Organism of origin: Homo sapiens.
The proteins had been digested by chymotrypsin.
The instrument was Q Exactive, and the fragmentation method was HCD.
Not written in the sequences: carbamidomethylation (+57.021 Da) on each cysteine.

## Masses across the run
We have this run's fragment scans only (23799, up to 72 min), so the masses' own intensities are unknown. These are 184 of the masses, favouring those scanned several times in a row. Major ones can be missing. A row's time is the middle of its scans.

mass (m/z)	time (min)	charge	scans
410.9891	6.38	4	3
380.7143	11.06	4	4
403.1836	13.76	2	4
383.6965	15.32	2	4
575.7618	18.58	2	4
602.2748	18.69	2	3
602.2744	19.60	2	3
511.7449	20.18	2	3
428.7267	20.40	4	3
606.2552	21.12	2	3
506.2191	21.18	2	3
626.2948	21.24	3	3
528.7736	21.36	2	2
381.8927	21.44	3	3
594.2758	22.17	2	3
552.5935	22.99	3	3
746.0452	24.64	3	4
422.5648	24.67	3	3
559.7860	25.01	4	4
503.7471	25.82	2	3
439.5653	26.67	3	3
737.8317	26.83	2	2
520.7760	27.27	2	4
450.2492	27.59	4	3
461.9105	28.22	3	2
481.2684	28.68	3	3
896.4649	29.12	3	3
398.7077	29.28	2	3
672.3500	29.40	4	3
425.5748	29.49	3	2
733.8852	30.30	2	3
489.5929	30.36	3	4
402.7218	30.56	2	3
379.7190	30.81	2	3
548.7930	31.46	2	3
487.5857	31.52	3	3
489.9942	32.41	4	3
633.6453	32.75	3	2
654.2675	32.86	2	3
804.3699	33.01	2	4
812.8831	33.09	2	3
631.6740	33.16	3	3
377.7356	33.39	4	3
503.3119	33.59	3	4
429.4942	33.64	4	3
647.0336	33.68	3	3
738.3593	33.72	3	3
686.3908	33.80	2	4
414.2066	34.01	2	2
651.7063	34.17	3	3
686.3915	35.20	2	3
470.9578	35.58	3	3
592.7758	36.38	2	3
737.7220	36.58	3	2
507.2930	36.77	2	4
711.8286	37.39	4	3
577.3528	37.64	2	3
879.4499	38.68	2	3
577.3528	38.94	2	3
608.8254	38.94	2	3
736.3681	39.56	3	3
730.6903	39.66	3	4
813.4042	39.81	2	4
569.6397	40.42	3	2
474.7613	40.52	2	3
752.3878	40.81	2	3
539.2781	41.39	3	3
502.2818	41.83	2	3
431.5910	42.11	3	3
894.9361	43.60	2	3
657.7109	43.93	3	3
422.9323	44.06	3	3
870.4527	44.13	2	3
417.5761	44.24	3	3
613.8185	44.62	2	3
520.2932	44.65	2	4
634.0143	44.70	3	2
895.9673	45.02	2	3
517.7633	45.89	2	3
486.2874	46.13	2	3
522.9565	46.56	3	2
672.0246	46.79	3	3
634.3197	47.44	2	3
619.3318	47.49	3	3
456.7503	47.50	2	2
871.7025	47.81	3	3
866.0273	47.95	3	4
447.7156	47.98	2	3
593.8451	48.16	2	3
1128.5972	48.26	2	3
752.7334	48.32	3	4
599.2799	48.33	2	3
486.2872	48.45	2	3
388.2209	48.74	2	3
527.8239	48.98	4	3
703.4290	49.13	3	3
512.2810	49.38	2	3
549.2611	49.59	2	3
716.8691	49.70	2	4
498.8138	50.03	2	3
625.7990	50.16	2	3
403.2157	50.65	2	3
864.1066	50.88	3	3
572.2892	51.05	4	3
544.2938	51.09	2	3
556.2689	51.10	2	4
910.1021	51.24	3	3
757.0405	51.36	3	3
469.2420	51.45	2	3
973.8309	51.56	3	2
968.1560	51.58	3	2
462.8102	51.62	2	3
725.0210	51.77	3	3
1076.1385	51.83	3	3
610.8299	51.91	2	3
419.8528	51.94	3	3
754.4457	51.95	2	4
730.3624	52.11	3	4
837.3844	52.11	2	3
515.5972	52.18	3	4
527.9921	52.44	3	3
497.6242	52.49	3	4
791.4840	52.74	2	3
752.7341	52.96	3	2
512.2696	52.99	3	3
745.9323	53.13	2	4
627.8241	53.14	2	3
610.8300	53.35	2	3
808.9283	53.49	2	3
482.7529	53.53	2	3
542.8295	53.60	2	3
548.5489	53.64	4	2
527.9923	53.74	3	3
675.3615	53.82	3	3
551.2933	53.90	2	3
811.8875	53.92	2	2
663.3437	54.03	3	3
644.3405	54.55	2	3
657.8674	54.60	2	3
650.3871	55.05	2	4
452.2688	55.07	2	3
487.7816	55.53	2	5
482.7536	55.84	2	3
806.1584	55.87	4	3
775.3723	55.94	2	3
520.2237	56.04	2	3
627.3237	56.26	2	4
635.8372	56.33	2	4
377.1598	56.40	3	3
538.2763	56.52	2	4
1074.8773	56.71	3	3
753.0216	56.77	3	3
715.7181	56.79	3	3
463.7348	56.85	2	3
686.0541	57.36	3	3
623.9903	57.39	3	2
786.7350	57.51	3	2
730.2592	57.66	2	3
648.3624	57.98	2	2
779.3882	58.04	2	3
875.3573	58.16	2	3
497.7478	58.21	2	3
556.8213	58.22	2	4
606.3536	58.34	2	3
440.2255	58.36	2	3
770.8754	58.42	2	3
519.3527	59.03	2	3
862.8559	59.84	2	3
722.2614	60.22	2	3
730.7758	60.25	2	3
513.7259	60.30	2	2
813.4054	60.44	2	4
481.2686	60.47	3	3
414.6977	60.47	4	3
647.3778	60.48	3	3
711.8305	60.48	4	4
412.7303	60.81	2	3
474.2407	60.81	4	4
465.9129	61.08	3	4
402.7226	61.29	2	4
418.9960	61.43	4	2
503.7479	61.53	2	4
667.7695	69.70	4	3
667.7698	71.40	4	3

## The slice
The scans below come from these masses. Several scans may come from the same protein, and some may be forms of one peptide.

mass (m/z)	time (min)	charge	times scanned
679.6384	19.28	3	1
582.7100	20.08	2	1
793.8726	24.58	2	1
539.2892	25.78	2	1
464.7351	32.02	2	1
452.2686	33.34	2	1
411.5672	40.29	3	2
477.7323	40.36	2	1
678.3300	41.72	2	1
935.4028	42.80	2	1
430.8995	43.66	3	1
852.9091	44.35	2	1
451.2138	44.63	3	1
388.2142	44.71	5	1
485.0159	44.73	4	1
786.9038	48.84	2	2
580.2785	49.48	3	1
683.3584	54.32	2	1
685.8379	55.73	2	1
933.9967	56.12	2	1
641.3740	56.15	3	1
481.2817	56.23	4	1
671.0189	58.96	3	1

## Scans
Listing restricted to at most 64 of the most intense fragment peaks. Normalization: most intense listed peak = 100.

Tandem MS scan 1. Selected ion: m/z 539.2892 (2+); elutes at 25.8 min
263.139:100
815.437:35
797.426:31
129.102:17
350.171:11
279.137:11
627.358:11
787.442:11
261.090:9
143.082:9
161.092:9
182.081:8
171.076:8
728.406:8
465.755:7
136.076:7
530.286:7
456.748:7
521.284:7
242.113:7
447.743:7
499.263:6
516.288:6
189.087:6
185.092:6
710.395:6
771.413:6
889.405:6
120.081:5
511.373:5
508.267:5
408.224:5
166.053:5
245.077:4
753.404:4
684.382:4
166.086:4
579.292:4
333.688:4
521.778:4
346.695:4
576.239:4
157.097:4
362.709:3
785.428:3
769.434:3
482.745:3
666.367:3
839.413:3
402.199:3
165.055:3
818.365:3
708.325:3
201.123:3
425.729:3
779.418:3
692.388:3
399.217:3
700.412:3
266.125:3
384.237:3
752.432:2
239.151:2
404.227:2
Peptide: LNRDKTSPF (99%)
Protein: Tyrosine--tRNA ligase, mitochondrial (YARS2, Q9Y2Z4)
Fragment assignments: {"120.081": "imm(F)", "157.097": "SP-CO internal", "161.092": "TS-CO internal", "166.086": "y(1)", "171.076": "TS-H2O internal", "185.092": "SP internal", "189.087": "TS internal", "263.139": "y(2)", "350.171": "y(3)", "384.237": "b(3)", "399.217": "b(7)-H2O^2+", "408.224": "b(7)^2+", "425.729": "y(7)^2+", "447.743": "b(8)-H2O^2+", "456.748": "b(8)^2+", "482.745": "y(8)^2+", "499.263": "b(4)", "530.286": "precursor-H2O^2+", "627.358": "b(5)", "700.412": "a(6)", "710.395": "b(6)-H2O", "728.406": "b(6)", "787.442": "a(7)", "797.426": "b(7)-H2O", "815.437": "b(7)"}

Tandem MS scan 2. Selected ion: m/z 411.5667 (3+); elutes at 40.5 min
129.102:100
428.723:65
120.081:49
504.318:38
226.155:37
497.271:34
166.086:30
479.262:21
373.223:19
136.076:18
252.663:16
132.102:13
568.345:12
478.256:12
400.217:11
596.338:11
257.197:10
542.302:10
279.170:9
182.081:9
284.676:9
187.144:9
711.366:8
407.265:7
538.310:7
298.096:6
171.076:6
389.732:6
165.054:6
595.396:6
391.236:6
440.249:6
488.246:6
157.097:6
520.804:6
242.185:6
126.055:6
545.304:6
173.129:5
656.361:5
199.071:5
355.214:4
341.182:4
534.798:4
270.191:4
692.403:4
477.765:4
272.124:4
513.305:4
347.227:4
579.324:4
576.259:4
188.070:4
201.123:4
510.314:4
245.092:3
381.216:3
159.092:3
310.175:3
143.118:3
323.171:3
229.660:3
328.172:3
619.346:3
Peptide: ESLKGVDPKFL (99%)
Protein: Large ribosomal subunit protein eL29 (RPL29, P47914)
Fragment assignments: {"120.081": "imm(F)", "132.102": "y(1)", "199.071": "b(2)-H2O", "252.663": "y(4)^2+", "272.124": "GVD internal", "279.170": "y(2)", "310.175": "y(5)^2+", "341.182": "DPK internal", "373.223": "PKF internal", "400.217": "KGVD internal", "407.265": "y(3)", "440.249": "b(4)-H2O", "477.765": "b(9)^2+", "497.271": "b(5)-H2O", "504.318": "y(4)", "596.338": "b(6)-H2O", "619.346": "y(5)", "711.366": "b(7)-H2O"}

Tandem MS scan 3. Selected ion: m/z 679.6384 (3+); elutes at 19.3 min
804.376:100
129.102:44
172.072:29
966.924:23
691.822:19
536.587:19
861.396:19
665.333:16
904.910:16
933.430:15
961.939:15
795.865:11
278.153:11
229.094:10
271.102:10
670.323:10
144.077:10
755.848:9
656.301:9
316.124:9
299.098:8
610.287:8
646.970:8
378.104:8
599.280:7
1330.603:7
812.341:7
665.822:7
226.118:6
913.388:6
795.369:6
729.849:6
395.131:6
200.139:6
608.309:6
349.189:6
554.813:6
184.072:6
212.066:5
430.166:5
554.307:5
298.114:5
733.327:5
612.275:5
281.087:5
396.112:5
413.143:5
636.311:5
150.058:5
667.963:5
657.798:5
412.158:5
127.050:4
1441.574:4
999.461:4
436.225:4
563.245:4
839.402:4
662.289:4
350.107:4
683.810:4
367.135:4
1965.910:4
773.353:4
Peptide: NGGSNPQANRQTSDSSSAKM (99%)
Protein: Serine/threonine-protein kinase RIO1 (RIOK1, Q9BRS2)
Fragment assignments: {"144.077": "a(2)", "150.058": "y(1)", "172.072": "b(2)", "200.139": "AK internal", "212.066": "b(3)-NH3", "226.118": "PQ internal", "229.094": "b(3)", "278.153": "y(2)", "298.114": "b(4)-H2O", "299.098": "b(4)-NH3", "316.124": "b(4)", "349.189": "y(3)", "412.158": "b(5)-H2O", "413.143": "b(5)-NH3", "430.166": "b(5)", "436.225": "y(4)", "599.280": "y(11)^2+", "610.287": "y(6)", "656.301": "y(12)^2+", "691.822": "y(13)^2+", "755.848": "y(14)^2+", "795.369": "y(15)-H2O^2+", "795.865": "y(15)-NH3^2+", "804.376": "y(15)^2+", "812.341": "y(8)", "861.396": "y(16)^2+", "904.910": "y(17)^2+", "913.388": "y(9)", "933.430": "y(18)^2+", "961.939": "y(19)^2+"}

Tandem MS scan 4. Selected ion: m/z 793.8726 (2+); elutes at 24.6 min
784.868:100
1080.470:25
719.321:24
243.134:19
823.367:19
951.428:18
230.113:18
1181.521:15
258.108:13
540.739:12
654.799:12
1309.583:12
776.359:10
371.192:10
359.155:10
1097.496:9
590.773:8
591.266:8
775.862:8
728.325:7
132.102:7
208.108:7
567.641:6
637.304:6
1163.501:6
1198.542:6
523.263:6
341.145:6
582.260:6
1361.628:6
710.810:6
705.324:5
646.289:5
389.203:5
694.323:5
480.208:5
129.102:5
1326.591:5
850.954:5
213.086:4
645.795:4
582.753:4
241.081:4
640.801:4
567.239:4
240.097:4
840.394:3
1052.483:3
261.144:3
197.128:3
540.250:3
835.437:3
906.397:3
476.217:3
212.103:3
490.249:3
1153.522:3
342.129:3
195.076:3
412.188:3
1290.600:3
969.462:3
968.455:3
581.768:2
Peptide: QPASRGGGEQETQEL (99%)
Protein: Transcriptional regulator protein Pur-beta (PURB, Q96QR8)
Fragment assignments: {"132.102": "y(1)", "208.108": "b(2)-H2O", "212.103": "TQ-H2O internal", "230.113": "TQ internal", "240.097": "EQ-H2O internal", "243.134": "y(2)-H2O", "258.108": "EQ internal", "261.144": "y(2)", "341.145": "QET-H2O internal", "359.155": "QET internal", "371.192": "y(3)-H2O", "389.203": "y(3)", "412.188": "b(9)-NH3^2+", "476.217": "b(10)-NH3^2+", "490.249": "y(4)", "523.263": "b(5)-NH3", "540.250": "b(11)-H2O^2+", "540.739": "b(11)-NH3^2+", "590.773": "b(12)-H2O^2+", "591.266": "b(12)-NH3^2+", "637.304": "b(7)-NH3", "645.795": "y(12)^2+", "654.799": "b(13)-H2O^2+", "694.323": "b(8)-NH3", "719.321": "b(14)-H2O^2+", "728.325": "b(14)^2+", "784.868": "precursor-H2O^2+", "823.367": "b(9)-NH3", "840.394": "b(9)", "951.428": "b(10)-NH3", "968.455": "b(10)", "969.462": "b(10) iso1", "1080.470": "b(11)-NH3", "1097.496": "b(11)", "1181.521": "b(12)-NH3", "1198.542": "b(12)", "1290.600": "y(12)", "1309.583": "b(13)-NH3", "1326.591": "b(13)", "1361.628": "y(13)"}

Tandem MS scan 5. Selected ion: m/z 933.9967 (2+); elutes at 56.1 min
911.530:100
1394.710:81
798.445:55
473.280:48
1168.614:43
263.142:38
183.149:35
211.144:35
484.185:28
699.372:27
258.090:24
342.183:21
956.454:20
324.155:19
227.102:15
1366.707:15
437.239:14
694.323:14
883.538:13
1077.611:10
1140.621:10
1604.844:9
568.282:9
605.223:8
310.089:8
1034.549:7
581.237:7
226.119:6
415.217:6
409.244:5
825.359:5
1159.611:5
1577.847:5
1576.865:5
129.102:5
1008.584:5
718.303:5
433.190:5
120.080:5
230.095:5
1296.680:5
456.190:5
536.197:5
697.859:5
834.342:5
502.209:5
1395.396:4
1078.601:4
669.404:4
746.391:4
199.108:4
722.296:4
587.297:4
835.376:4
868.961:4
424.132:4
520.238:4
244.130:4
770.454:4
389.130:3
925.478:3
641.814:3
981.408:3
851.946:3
Peptide: IRLNTAEIPCPEPIML (99%)
Protein: Serine/threonine-protein kinase RIO1 (RIOK1, Q9BRS2)
Fragment assignments: {"183.149": "IP-CO internal", "199.108": "PE-CO internal", "211.144": "IP internal", "227.102": "PE internal", "230.095": "PC-CO internal", "258.090": "PC internal", "263.142": "y(2)", "324.155": "PEP internal", "342.183": "PIM internal", "415.217": "TAEI internal", "437.239": "PEPI internal", "473.280": "y(4)", "484.185": "PCPE internal", "568.282": "PEPIM internal", "581.237": "PCPEP internal", "669.404": "b(6)", "694.323": "PCPEPI internal", "697.859": "b(12)^2+", "699.372": "y(6)", "746.391": "b(13)^2+", "770.454": "a(7)", "798.445": "b(7)", "883.538": "a(8)", "911.530": "b(8)", "925.478": "precursor-NH3^2+", "956.454": "y(8)", "1008.584": "b(9)", "1140.621": "a(10)", "1168.614": "b(10)", "1366.707": "a(12)", "1394.710": "b(12)", "1604.844": "b(14)"}

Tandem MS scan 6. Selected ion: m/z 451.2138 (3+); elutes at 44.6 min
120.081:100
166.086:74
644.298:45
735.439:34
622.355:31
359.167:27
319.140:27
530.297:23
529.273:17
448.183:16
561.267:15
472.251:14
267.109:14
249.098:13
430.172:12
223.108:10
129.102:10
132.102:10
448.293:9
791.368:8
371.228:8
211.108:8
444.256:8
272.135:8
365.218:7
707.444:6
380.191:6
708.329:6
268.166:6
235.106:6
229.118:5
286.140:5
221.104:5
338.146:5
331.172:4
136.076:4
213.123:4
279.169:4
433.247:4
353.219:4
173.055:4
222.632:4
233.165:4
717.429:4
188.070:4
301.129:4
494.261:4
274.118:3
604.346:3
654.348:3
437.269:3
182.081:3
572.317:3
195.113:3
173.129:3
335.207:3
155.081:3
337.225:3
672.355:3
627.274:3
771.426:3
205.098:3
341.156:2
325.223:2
Peptide: RDSLGDFIEHY (99%)
Protein: Transcriptional regulator protein Pur-beta (PURB, Q96QR8)
Fragment assignments: {"120.081": "imm(F)", "136.076": "imm(Y)", "173.055": "GD internal", "182.081": "y(1)", "249.098": "EH-H2O internal", "267.109": "EH internal", "272.135": "b(2)", "286.140": "LGD internal", "301.129": "y(2)-H2O", "319.140": "y(2)", "331.172": "a(3)", "341.156": "b(3)-H2O", "359.167": "b(3)", "380.191": "IEH internal", "430.172": "y(3)-H2O", "444.256": "a(4)", "448.183": "y(3)", "472.251": "b(4)", "529.273": "b(5)", "561.267": "y(4)", "627.274": "b(6)-NH3", "644.298": "b(6)", "708.329": "y(5)", "791.368": "b(7)"}
Probably co-isolated: KIEPPGLF (2+, m/z 450.76): y(1) 166.086, y(2) 279.169, b(3) 371.228, y(4) 433.247, y(5) 530.297, b(6) 622.355, b(7) 735.439

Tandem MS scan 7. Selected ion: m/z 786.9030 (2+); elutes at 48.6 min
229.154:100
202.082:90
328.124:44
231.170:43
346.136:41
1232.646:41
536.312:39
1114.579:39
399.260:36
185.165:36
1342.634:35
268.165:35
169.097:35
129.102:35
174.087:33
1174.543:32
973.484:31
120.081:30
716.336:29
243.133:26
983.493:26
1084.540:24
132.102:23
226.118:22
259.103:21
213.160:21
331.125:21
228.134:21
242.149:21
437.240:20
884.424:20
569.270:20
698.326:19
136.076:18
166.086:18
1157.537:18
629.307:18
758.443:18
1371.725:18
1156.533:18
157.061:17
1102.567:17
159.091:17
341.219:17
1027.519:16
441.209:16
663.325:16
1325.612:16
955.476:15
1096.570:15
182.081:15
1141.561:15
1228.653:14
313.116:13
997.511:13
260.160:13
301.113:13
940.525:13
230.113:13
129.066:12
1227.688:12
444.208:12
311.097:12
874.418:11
Peptide: NSGSLSSGVHTFPAVL (99%)
Fragment assignments: {"120.081": "imm(F)", "132.102": "y(1)", "174.087": "a(2)", "202.082": "b(2)", "213.160": "y(2)-H2O", "231.170": "y(2)", "259.103": "b(3)", "268.165": "PAV internal", "328.124": "b(4)-H2O", "346.136": "b(4)", "399.260": "y(4)", "441.209": "b(5)-H2O", "940.525": "y(9)", "1096.570": "y(11)-H2O", "1114.579": "y(11)", "1156.533": "b(12)-H2O", "1157.537": "b(12)-H2O iso1", "1174.543": "b(12)", "1325.612": "b(14)-NH3", "1342.634": "b(14)", "1371.725": "y(14)"}

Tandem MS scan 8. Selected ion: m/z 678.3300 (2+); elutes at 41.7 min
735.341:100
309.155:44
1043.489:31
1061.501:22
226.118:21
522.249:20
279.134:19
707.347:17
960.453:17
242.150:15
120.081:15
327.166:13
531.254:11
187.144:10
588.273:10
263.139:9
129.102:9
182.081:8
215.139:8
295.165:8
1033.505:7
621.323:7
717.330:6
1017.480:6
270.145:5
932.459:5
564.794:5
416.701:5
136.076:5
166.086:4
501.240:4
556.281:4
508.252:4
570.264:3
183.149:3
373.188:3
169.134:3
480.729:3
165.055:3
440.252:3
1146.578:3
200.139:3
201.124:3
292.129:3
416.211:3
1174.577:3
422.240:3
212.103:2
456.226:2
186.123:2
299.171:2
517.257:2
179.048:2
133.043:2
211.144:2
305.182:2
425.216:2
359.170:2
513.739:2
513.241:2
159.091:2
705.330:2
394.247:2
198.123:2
Peptide: DRGTASFPQTIY (99%)
Protein: Tyrosine--tRNA ligase, mitochondrial (YARS2, Q9Y2Z4)
Fragment assignments: {"120.081": "imm(F)", "136.076": "imm(Y)", "182.081": "y(1)", "187.144": "TI-CO internal", "198.123": "PQ-CO internal", "215.139": "TI internal", "226.118": "PQ internal", "295.165": "y(2)", "309.155": "PQT-H2O internal", "327.166": "PQT internal", "359.170": "b(7)-H2O^2+", "373.188": "FPQ internal", "416.701": "b(8)^2+", "440.252": "PQTI internal", "480.729": "b(9)^2+", "501.240": "b(5)", "522.249": "b(10)-H2O^2+", "531.254": "b(10)^2+", "570.264": "b(6)-H2O", "588.273": "b(6)", "621.323": "y(5)", "707.347": "a(7)", "717.330": "b(7)-H2O", "735.341": "b(7)", "932.459": "a(9)", "960.453": "b(9)", "1033.505": "a(10)", "1043.489": "b(10)-H2O", "1061.501": "b(10)", "1174.577": "b(11)"}

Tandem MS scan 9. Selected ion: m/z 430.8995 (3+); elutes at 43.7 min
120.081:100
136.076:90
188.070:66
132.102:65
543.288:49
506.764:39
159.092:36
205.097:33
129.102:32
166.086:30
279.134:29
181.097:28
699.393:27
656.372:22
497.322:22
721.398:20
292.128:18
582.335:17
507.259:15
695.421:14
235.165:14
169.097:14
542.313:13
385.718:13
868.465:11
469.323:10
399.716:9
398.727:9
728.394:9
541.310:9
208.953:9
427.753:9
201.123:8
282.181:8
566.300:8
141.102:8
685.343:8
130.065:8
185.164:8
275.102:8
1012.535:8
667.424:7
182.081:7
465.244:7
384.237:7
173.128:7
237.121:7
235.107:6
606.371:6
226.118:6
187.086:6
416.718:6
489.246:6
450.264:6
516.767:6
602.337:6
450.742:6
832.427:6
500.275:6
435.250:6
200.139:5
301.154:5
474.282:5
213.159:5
Peptide: YQKQHLVDFL (95%)
Protein: Tyrosine--tRNA ligase, mitochondrial (YARS2, Q9Y2Z4)
Fragment assignments: {"120.081": "imm(F)", "132.102": "y(1)", "136.076": "imm(Y)", "275.102": "b(2)-NH3", "292.128": "b(2)", "399.716": "b(6)^2+", "465.244": "HLVD internal", "506.764": "b(8)^2+", "685.343": "b(5)", "1012.535": "b(8)"}

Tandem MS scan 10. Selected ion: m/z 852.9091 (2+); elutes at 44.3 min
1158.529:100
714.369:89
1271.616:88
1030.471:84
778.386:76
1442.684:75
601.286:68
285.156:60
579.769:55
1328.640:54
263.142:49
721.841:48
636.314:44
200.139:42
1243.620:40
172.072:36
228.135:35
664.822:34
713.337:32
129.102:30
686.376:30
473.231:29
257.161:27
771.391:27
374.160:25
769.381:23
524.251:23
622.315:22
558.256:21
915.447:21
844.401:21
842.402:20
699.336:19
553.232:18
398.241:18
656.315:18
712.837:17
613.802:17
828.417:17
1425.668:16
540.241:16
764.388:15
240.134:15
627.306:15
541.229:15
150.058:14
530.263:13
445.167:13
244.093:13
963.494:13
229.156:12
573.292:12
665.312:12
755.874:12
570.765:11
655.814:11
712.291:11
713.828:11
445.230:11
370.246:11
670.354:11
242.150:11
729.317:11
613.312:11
Peptide: GCRVQLGGSDQLGNIM (99%)
Protein: Tyrosine--tRNA ligase, mitochondrial (YARS2, Q9Y2Z4)
Fragment assignments: {"150.058": "y(1)", "172.072": "GN internal", "200.139": "VQ-CO internal", "228.135": "VQ internal", "242.150": "QL internal", "244.093": "DQ internal", "263.142": "y(2)", "285.156": "LGN internal", "374.160": "b(3)", "398.241": "VQLG internal", "473.231": "b(4)", "530.263": "y(5)-NH3", "570.765": "b(11)-H2O^2+", "573.292": "a(5)", "579.769": "b(11)^2+", "601.286": "b(5)", "627.306": "b(12)-H2O^2+", "636.314": "b(12)^2+", "655.814": "b(13)-H2O^2+", "656.315": "b(13)-NH3^2+", "664.822": "b(13)^2+", "686.376": "a(6)", "712.837": "b(14)-H2O^2+", "713.337": "b(14)-NH3^2+", "714.369": "b(6)", "721.841": "b(14)^2+", "769.381": "b(15)-H2O^2+", "771.391": "b(7)", "778.386": "b(15)^2+", "828.417": "b(8)", "844.401": "precursor-NH3^2+", "915.447": "b(9)", "1030.471": "b(10)", "1158.529": "b(11)", "1243.620": "a(12)", "1271.616": "b(12)", "1328.640": "b(13)", "1425.668": "b(14)-NH3", "1442.684": "b(14)"}

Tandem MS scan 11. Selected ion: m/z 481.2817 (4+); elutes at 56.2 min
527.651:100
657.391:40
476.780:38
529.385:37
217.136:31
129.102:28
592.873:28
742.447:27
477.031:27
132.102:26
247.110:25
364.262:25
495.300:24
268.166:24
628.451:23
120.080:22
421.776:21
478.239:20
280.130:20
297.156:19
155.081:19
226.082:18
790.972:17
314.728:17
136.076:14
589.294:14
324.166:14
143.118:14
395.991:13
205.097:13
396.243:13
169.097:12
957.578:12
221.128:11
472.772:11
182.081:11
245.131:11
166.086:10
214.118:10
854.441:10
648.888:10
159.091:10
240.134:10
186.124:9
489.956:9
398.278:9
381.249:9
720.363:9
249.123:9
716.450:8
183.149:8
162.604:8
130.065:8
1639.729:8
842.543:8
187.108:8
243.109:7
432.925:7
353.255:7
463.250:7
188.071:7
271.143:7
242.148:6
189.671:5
Peptide: QNVPGIEKVDDVVKRLL (99%)
Protein: Small ribosomal subunit protein uS15m (MRPS15, P82914)
Fragment assignments: {"132.102": "y(1)", "155.081": "PG internal", "186.124": "NV-CO internal", "214.118": "NV internal", "226.082": "b(2)-NH3", "243.109": "b(2)", "268.166": "PGI internal", "314.728": "y(5)^2+", "324.166": "b(3)-H2O", "364.262": "y(6)^2+", "395.991": "y(14)^4+", "396.243": "y(14)^4+ iso1", "421.776": "y(7)^2+", "476.780": "precursor-H2O^4+", "477.031": "precursor-NH3^4+", "478.239": "b(5)-H2O", "495.300": "y(13)^3+", "527.651": "y(14)^3+", "529.385": "y(4)", "589.294": "b(11)-H2O^2+", "592.873": "y(10)^2+", "628.451": "y(5)", "648.888": "y(11)-NH3^2+", "657.391": "y(11)^2+", "720.363": "b(7)-H2O", "742.447": "y(13)^2+", "790.972": "y(14)^2+", "842.543": "y(7)", "957.578": "y(8)"}

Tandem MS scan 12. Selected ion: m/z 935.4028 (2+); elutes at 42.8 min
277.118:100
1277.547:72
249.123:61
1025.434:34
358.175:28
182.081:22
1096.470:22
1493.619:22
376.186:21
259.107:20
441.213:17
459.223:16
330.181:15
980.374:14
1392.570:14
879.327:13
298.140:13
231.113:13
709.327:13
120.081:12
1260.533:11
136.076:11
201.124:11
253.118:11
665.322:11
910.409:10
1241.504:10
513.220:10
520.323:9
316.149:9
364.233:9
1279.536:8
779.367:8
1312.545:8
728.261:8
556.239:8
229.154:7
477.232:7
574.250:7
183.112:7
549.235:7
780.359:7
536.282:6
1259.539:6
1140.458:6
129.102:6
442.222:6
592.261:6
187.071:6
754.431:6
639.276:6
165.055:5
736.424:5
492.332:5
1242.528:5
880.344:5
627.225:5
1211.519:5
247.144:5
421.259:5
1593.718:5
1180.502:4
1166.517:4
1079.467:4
Peptide: EFVTDPSITHENMDAY via the M+1 peak (99%)
Protein: Serine/threonine-protein kinase RIO1 (RIOK1, Q9BRS2)
Fragment assignments: {"120.081": "imm(F)", "136.076": "imm(Y)", "182.081": "y(1)", "183.112": "VT-H2O internal", "187.071": "DA internal", "201.124": "VT internal", "247.144": "FV internal", "249.123": "a(2)", "253.118": "y(2)", "259.107": "b(2)-H2O", "277.118": "b(2)", "298.140": "VTD-H2O internal", "316.149": "VTD internal", "358.175": "b(3)-H2O", "376.186": "b(3)", "459.223": "b(4)-H2O", "477.232": "b(4)", "536.282": "PSITH internal", "574.250": "b(5)-H2O", "592.261": "b(5)", "639.276": "y(11)^2+", "665.322": "PSITHE internal", "879.327": "y(7)", "980.374": "y(8)", "1180.502": "y(10)", "1259.539": "y(11)-H2O", "1260.533": "y(11)-H2O iso1", "1277.547": "y(11)", "1392.570": "y(12)", "1493.619": "y(13)"}

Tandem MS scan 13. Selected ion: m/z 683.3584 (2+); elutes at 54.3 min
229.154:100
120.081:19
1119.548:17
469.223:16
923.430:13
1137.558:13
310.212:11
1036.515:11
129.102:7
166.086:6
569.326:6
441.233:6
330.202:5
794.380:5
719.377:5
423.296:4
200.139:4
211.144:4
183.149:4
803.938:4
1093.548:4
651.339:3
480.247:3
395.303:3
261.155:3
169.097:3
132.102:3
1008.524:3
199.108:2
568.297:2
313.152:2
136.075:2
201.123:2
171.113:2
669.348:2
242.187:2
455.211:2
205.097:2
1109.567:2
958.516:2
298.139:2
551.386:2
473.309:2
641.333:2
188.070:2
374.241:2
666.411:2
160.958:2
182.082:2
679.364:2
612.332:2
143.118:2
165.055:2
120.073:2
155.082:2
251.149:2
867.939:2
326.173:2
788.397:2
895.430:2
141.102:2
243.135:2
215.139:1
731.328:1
Peptide: SMLHPLDEITPL (99%)
Protein: Anaphase-promoting complex subunit 1 (ANAPC1, Q9H1A4)
Fragment assignments: {"132.102": "y(1)", "171.113": "TP-CO internal", "199.108": "TP internal", "211.144": "y(2)-H2O", "215.139": "IT internal", "229.154": "y(2)", "243.135": "EI internal", "251.149": "LH internal", "326.173": "PLD internal", "330.202": "y(3)", "441.233": "EITP internal", "455.211": "PLDE internal", "469.223": "b(4)", "568.297": "PLDEI internal", "669.348": "y(6)-H2O", "679.364": "b(6)", "794.380": "b(7)", "895.430": "a(8)", "923.430": "b(8)", "1008.524": "a(9)", "1036.515": "b(9)", "1109.567": "a(10)", "1119.548": "b(10)-H2O", "1137.558": "b(10)"}

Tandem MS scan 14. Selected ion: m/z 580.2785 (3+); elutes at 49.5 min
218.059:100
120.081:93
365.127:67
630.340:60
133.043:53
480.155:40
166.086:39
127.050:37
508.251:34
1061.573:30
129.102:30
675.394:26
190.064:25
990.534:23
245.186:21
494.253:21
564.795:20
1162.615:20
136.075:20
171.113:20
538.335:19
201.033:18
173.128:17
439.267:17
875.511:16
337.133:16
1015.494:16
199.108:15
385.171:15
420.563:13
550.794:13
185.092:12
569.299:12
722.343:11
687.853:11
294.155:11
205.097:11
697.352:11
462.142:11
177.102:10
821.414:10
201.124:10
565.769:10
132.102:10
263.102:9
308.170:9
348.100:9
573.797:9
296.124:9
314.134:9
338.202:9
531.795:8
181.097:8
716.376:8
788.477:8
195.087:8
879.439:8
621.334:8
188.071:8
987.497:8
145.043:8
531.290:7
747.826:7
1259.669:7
Peptide: CGFDPTADSLHVGHLL (99%)
Protein: Tyrosine--tRNA ligase, mitochondrial (YARS2, Q9Y2Z4)
Fragment assignments: {"120.081": "imm(F)", "132.102": "y(1)", "133.043": "a(1)", "171.113": "PT-CO internal", "173.128": "SL-CO internal", "177.102": "GF-CO internal", "181.097": "PT-H2O internal", "190.064": "a(2)", "195.087": "GH internal", "199.108": "PT internal", "201.124": "SL internal", "205.097": "GF internal", "218.059": "b(2)", "245.186": "y(2)", "263.102": "FD internal", "294.155": "HVG internal", "296.124": "DPT-H2O internal", "308.170": "GHL internal", "314.134": "DPT internal", "337.133": "a(3)", "338.202": "y(6)^2+", "365.127": "b(3)", "385.171": "DPTA internal", "439.267": "y(4)", "462.142": "b(4)-H2O", "480.155": "b(4)", "531.290": "y(10)^2+", "531.795": "y(10)^2+ iso1", "538.335": "y(5)", "621.334": "y(12)-H2O^2+", "630.340": "y(12)^2+", "675.394": "y(6)", "687.853": "y(13)^2+", "747.826": "b(14)^2+", "788.477": "y(7)", "875.511": "y(8)", "990.534": "y(9)", "1061.573": "y(10)", "1162.615": "y(11)", "1259.669": "y(12)"}

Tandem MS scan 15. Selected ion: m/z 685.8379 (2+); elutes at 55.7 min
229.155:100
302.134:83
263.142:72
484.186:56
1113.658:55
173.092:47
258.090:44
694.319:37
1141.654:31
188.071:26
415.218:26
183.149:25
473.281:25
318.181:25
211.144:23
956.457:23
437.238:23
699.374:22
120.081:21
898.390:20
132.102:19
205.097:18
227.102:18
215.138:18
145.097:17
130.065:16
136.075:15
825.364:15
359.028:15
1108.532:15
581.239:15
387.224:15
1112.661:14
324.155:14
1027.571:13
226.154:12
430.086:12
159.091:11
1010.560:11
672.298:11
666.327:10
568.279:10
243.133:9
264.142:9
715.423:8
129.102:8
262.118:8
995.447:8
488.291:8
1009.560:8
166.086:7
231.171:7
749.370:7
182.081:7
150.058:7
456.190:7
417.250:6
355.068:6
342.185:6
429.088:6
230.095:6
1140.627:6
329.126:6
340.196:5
Compared with scan 5, this peptide measures about 496.32 Da lighter. Recurring here: scan 5's y(2), y(4), y(6) and y(8). Moved by the same mass: scan 5's b(6) to 173.092 (b(2) here), b(7) to 302.134 (b(3) here), b(8) to 415.218 (b(4) here), b(10) to 672.298 (b(6) here), b(12) to 898.390 (b(8) here).
Peptide: TAEIPCPEPIML (99%)
Protein: Serine/threonine-protein kinase RIO1 (RIOK1, Q9BRS2)
Fragment assignments: {"132.102": "y(1)", "145.097": "a(2)", "173.092": "b(2)", "263.142": "y(2)", "302.134": "b(3)", "324.155": "PEP internal", "342.185": "PIM internal", "387.224": "a(4)", "415.218": "b(4)", "437.238": "PEPI internal", "473.281": "y(4)", "484.186": "PCPE internal", "568.279": "PEPIM internal", "581.239": "PCPEP internal", "672.298": "b(6)", "694.319": "PCPEPI internal", "699.374": "y(6)", "898.390": "b(8)", "956.457": "y(8)", "995.447": "b(9)", "1108.532": "b(10)"}

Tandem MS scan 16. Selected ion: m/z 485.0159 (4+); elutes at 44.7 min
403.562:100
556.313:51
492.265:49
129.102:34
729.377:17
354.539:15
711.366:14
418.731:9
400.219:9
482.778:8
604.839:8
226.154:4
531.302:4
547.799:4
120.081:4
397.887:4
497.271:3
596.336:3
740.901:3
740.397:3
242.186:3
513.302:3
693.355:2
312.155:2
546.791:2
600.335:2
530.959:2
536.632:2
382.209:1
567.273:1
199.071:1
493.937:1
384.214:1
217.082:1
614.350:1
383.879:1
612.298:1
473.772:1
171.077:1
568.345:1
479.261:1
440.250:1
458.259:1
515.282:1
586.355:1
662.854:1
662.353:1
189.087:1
Peptide: ESLKGVDPKFLRNMRF (99%)
Protein: Large ribosomal subunit protein eL29 (RPL29, P47914)
Fragment assignments: {"120.081": "imm(F)", "189.087": "a(2)", "199.071": "b(2)-H2O", "217.082": "b(2)", "226.154": "PK internal", "242.186": "LK internal", "312.155": "b(3)-H2O", "400.219": "KGVD internal", "403.562": "y(9)^3+", "418.731": "y(6)^2+", "440.250": "b(4)-H2O", "458.259": "b(4)", "492.265": "y(7)^2+", "493.937": "y(12)^3+", "497.271": "b(5)-H2O", "515.282": "b(5)", "531.302": "FLRN internal", "536.632": "y(13)^3+", "547.799": "y(8)-NH3^2+", "556.313": "y(8)^2+", "567.273": "y(4)", "586.355": "a(6)", "596.336": "b(6)-H2O", "604.839": "y(9)^2+", "614.350": "b(6)", "662.353": "y(10)^2+", "662.854": "y(10)^2+ iso1", "711.366": "b(7)-H2O", "729.377": "b(7)", "740.397": "y(12)^2+", "740.901": "y(12)^2+ iso1"}

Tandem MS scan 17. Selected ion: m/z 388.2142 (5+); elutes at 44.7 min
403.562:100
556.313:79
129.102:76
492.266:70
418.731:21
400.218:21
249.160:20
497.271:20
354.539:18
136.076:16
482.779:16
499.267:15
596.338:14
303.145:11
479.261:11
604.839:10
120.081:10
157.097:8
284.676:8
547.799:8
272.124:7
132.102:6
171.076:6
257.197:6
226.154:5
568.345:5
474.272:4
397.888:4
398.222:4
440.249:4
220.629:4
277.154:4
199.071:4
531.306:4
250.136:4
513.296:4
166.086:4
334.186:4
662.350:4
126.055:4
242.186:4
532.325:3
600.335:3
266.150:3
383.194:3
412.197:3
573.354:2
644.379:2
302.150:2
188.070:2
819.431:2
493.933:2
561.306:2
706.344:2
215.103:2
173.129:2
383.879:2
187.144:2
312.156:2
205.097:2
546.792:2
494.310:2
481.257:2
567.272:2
Same neutral mass as scan 16, in a different charge state and at about the same time. Recurring here: that scan's y(4), y(6)^2+, y(7)^2+, y(8)^2+, y(9)^2+, y(9)^3+, y(10)^2+ and y(12)^3+.
Peptide: ESLKGVDPKFLRNMRF (99%)
Protein: Large ribosomal subunit protein eL29 (RPL29, P47914)
Fragment assignments: {"120.081": "imm(F)", "129.102": "GV-CO internal", "157.097": "GV internal", "166.086": "y(1)", "199.071": "b(2)-H2O", "215.103": "VD internal", "220.629": "b(4)-H2O^2+", "226.154": "PK internal", "242.186": "LK internal", "272.124": "GVD internal", "312.156": "b(3)-H2O", "400.218": "KGVD internal", "403.562": "y(9)^3+", "418.731": "y(6)^2+", "440.249": "b(4)-H2O", "492.266": "y(7)^2+", "493.933": "y(12)^3+", "497.271": "b(5)-H2O", "531.306": "FLRN internal", "547.799": "y(8)-NH3^2+", "556.313": "y(8)^2+", "567.272": "y(4)", "596.338": "b(6)-H2O", "604.839": "y(9)^2+", "662.350": "y(10)^2+", "706.344": "y(5)-NH3", "819.431": "y(6)-NH3"}

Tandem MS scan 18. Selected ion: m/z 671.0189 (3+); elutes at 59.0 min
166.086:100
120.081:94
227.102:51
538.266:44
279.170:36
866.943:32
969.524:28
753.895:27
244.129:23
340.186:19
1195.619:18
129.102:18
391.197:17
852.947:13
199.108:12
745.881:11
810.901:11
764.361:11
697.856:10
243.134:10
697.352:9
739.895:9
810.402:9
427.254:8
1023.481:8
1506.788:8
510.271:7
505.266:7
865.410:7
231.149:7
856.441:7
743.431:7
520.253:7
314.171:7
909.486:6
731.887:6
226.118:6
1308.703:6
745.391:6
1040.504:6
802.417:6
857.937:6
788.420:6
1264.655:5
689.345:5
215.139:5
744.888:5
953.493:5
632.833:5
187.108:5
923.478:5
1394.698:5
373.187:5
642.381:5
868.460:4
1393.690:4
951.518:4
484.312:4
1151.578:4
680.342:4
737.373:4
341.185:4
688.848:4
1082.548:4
Peptide: KDFFPETGTKIELPELF (99%)
Protein: Tyrosine--tRNA ligase, mitochondrial (YARS2, Q9Y2Z4)
Fragment assignments: {"120.081": "imm(F)", "166.086": "y(1)", "215.139": "IE-CO internal", "226.118": "b(2)-H2O", "227.102": "b(2)-NH3", "243.134": "IE internal", "244.129": "b(2)", "279.170": "y(2)", "340.186": "ELP internal", "373.187": "b(3)-H2O", "391.197": "b(3)", "484.312": "KIEL internal", "505.266": "y(4)", "510.271": "a(4)", "520.253": "b(4)-H2O", "538.266": "b(4)", "632.833": "b(11)^2+", "697.352": "b(12)^2+", "697.856": "b(12)^2+ iso1", "744.888": "b(13)-H2O^2+", "745.391": "b(13)-H2O^2+ iso1", "753.895": "b(13)^2+", "764.361": "b(6)", "802.417": "b(14)^2+", "857.937": "b(15)-H2O^2+", "865.410": "b(7)", "866.943": "b(15)^2+", "923.478": "b(16)^2+", "1023.481": "b(9)", "1151.578": "b(10)", "1264.655": "b(11)", "1393.690": "b(12)", "1394.698": "b(12) iso1", "1506.788": "b(13)"}

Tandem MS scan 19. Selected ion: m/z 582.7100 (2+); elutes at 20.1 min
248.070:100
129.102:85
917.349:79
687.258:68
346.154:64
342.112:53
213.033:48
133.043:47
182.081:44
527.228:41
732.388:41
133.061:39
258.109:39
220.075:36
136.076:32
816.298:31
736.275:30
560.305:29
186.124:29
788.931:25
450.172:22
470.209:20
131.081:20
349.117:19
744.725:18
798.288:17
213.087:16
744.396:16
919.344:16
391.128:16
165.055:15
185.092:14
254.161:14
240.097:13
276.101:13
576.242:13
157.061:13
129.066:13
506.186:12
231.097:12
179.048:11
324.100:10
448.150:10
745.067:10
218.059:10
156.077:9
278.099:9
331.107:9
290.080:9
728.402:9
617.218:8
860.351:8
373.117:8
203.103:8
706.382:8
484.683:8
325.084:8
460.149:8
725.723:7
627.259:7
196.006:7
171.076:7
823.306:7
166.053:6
Peptide: SCTECGKCY (99%)
Protein: Zinc finger protein 768 (ZNF768, Q9H5H4)
Fragment assignments: {"133.043": "imm(C(cam))", "136.076": "imm(Y)", "182.081": "y(1)", "220.075": "a(2)", "248.070": "b(2)", "324.100": "y(2)-H2O", "331.107": "b(3)-H2O", "342.112": "y(2)", "346.154": "CGK internal", "349.117": "b(3)", "373.117": "CTE-H2O internal", "391.128": "CTE internal", "448.150": "TECG internal", "450.172": "y(7)-H2O^2+", "460.149": "b(4)-H2O", "470.209": "y(3)", "506.186": "CGKC internal", "527.228": "y(4)", "687.258": "y(5)", "798.288": "y(6)-H2O", "816.298": "y(6)", "823.306": "b(7)", "917.349": "y(7)"}

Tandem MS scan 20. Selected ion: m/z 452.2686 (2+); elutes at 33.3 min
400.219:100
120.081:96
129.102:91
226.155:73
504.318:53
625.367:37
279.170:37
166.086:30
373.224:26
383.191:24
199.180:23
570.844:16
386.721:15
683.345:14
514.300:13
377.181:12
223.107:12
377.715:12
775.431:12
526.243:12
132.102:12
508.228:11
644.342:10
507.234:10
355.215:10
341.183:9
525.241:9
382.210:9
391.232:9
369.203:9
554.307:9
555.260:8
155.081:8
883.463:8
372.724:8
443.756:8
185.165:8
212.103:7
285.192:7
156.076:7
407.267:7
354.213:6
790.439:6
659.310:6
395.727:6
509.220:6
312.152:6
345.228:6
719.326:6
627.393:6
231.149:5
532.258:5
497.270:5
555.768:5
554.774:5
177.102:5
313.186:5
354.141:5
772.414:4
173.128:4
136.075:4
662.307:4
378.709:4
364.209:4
Relative to scan 2, this peptide measures about 329.16 Da lighter. The peaks in common include scan 2's y(1), y(2), y(3) and y(4). Shifted by that mass, divided by the ion's charge: that scan's b(9)^2+ to 313.186 (b(6)^2+ here).
Peptide: KGVDPKFL (99%)
Protein: Large ribosomal subunit protein eL29 (RPL29, P47914)
Fragment assignments: {"120.081": "imm(F)", "132.102": "y(1)", "226.155": "PK internal", "279.170": "y(2)", "285.192": "b(3)", "313.186": "b(6)^2+", "341.183": "DPK internal", "373.224": "PKF internal", "377.715": "b(7)-H2O^2+", "382.210": "b(4)-H2O", "383.191": "b(4)-NH3", "386.721": "b(7)^2+", "400.219": "b(4)", "407.267": "y(3)", "443.756": "precursor-NH3^2+", "497.270": "b(5)", "504.318": "y(4)", "625.367": "b(6)", "775.431": "y(7)"}

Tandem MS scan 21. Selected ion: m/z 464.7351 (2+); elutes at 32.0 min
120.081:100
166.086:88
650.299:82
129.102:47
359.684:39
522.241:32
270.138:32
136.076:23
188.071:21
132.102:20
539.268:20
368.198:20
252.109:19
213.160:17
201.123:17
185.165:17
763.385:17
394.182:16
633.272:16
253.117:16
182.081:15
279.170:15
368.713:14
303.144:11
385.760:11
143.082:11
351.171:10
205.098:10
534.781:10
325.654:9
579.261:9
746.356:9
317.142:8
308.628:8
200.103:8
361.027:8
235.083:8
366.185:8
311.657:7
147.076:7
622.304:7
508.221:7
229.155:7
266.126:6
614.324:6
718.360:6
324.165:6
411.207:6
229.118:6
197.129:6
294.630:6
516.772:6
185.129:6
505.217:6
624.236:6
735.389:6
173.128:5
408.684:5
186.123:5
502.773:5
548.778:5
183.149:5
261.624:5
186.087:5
Peptide: AANHQQLF (80%); none of these (20%)
Protein: Tyrosine--tRNA ligase, mitochondrial (YARS2, Q9Y2Z4), if the peptide is right
Fragment assignments: {"120.081": "imm(F)", "143.082": "b(2)", "166.086": "y(1)", "186.087": "AN internal", "252.109": "NH internal", "261.624": "b(5)^2+", "266.126": "HQ internal", "279.170": "y(2)", "317.142": "b(6)-NH3^2+", "325.654": "b(6)^2+", "366.185": "a(4)", "394.182": "b(4)", "505.217": "b(5)-NH3", "522.241": "b(5)", "622.304": "a(6)", "633.272": "b(6)-NH3", "650.299": "b(6)", "735.389": "a(7)", "746.356": "b(7)-NH3", "763.385": "b(7)"}

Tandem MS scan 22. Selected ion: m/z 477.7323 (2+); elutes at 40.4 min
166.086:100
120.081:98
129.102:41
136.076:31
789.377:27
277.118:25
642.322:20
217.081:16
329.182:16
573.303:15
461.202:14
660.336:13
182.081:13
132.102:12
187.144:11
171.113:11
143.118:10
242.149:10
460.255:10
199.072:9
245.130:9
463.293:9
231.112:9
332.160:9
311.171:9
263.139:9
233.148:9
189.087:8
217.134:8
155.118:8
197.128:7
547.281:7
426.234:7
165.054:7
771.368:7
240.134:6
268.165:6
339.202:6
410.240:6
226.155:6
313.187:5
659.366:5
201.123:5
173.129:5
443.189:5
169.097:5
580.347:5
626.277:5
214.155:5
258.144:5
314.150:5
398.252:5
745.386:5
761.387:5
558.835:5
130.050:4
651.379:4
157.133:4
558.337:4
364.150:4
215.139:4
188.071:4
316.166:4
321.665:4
Peptide: KEAPFSEF (99%)
Protein: Tyrosine--tRNA ligase, mitochondrial (YARS2, Q9Y2Z4)
Fragment assignments: {"120.081": "imm(F)", "166.086": "y(1)", "169.097": "AP internal", "189.087": "SE-CO internal", "199.072": "SE-H2O internal", "217.081": "SE internal", "217.134": "PF-CO internal", "240.134": "b(2)-H2O", "245.130": "PF internal", "258.144": "b(2)", "277.118": "y(2)-H2O", "311.171": "b(3)-H2O", "314.150": "PFS-H2O internal", "316.166": "APF internal", "321.665": "b(6)-H2O^2+", "329.182": "b(3)", "332.160": "PFS internal", "364.150": "y(3)-H2O", "426.234": "b(4)", "461.202": "PFSE internal", "573.303": "b(5)", "626.277": "y(5)", "642.322": "b(6)-H2O", "660.336": "b(6)", "761.387": "a(7)", "771.368": "b(7)-H2O", "789.377": "b(7)"}

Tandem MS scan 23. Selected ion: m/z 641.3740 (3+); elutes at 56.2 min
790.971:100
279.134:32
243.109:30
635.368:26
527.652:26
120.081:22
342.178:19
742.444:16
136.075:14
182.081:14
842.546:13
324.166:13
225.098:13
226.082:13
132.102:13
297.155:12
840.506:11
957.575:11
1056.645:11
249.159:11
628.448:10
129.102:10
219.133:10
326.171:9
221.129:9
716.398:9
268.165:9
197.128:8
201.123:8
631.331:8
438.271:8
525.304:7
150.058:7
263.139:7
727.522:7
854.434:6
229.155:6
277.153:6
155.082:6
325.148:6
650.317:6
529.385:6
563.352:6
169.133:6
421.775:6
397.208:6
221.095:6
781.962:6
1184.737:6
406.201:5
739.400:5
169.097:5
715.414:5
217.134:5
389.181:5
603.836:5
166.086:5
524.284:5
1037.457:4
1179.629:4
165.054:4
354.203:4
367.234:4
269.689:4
Same neutral mass as scan 11, in a different charge state and at about the same time. Recurring here: that scan's y(4), y(5), y(7), y(7)^2+, y(8), y(13)^2+, y(14)^2+ and y(14)^3+.
Peptide: QNVPGIEKVDDVVKRLL (99%)
Protein: Small ribosomal subunit protein uS15m (MRPS15, P82914)
Fragment assignments: {"132.102": "y(1)", "155.082": "PG internal", "169.133": "VP-CO internal", "197.128": "VP internal", "225.098": "b(2)-H2O", "226.082": "b(2)-NH3", "243.109": "b(2)", "268.165": "PGI internal", "324.166": "b(3)-H2O", "325.148": "b(3)-NH3", "342.178": "b(3)", "367.234": "VPGI internal", "397.208": "PGIE internal", "421.775": "y(7)^2+", "525.304": "PGIEK internal", "527.652": "y(14)^3+", "529.385": "y(4)", "628.448": "y(5)", "635.368": "precursor-H2O^3+", "727.522": "y(6)", "742.444": "y(13)^2+", "781.962": "y(14)-H2O^2+", "790.971": "y(14)^2+", "840.506": "y(15)^2+", "842.546": "y(7)", "957.575": "y(8)", "1056.645": "y(9)", "1184.737": "y(10)"}

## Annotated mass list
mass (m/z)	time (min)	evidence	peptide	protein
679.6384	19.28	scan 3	NGGSNPQANRQTSDSSSAKM	RIOK1
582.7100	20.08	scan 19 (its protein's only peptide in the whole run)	SCTECGKCY	ZNF768 (rests on one peptide)
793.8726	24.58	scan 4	QPASRGGGEQETQEL	PURB
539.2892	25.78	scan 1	LNRDKTSPF	YARS2
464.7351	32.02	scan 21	AANHQQLF (uncertain)	YARS2, if the peptide is right
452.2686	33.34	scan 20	KGVDPKFL	RPL29
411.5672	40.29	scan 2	ESLKGVDPKFL	RPL29
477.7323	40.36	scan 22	KEAPFSEF	YARS2
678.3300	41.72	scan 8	DRGTASFPQTIY	YARS2
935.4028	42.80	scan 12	EFVTDPSITHENMDAY via the M+1 peak	RIOK1
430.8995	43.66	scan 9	YQKQHLVDFL	YARS2
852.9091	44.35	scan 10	GCRVQLGGSDQLGNIM	YARS2
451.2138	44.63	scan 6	RDSLGDFIEHY	PURB
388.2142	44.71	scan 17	ESLKGVDPKFLRNMRF	RPL29
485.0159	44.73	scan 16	ESLKGVDPKFLRNMRF	RPL29
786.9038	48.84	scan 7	NSGSLSSGVHTFPAVL	-
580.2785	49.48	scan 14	CGFDPTADSLHVGHLL	YARS2
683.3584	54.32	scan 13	SMLHPLDEITPL	ANAPC1
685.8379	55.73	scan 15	TAEIPCPEPIML	RIOK1
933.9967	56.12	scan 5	IRLNTAEIPCPEPIML	RIOK1
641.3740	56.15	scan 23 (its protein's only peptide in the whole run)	QNVPGIEKVDDVVKRLL	MRPS15 (rests on one peptide)
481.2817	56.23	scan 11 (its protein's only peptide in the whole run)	QNVPGIEKVDDVVKRLL	MRPS15 (rests on one peptide)
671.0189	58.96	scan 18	KDFFPETGTKIELPELF	YARS2

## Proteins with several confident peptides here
- Scans 1, 8, 9, 10, 14, 18 and 22: 7 peptides of Tyrosine--tRNA ligase, mitochondrial (YARS2, Q9Y2Z4). These scans cover residues 49-93, 177-186, 237-252, 292-300 and 394-401 of its 477 residues. Scan 21 may belong here too.
- Scans 2, 16, 17 and 20: 3 peptides of Large ribosomal subunit protein eL29 (RPL29, P47914). These scans cover residues 30-45 of its 159 residues.
- Scans 3, 5, 12 and 15: 4 peptides of Serine/threonine-protein kinase RIO1 (RIOK1, Q9BRS2). These scans cover residues 86-105, 255-270 and 383-398 of its 568 residues.
- Scans 4 and 6: 2 peptides of Transcriptional regulator protein Pur-beta (PURB, Q96QR8). These scans cover residues 20-34 and 84-94 of its 312 residues.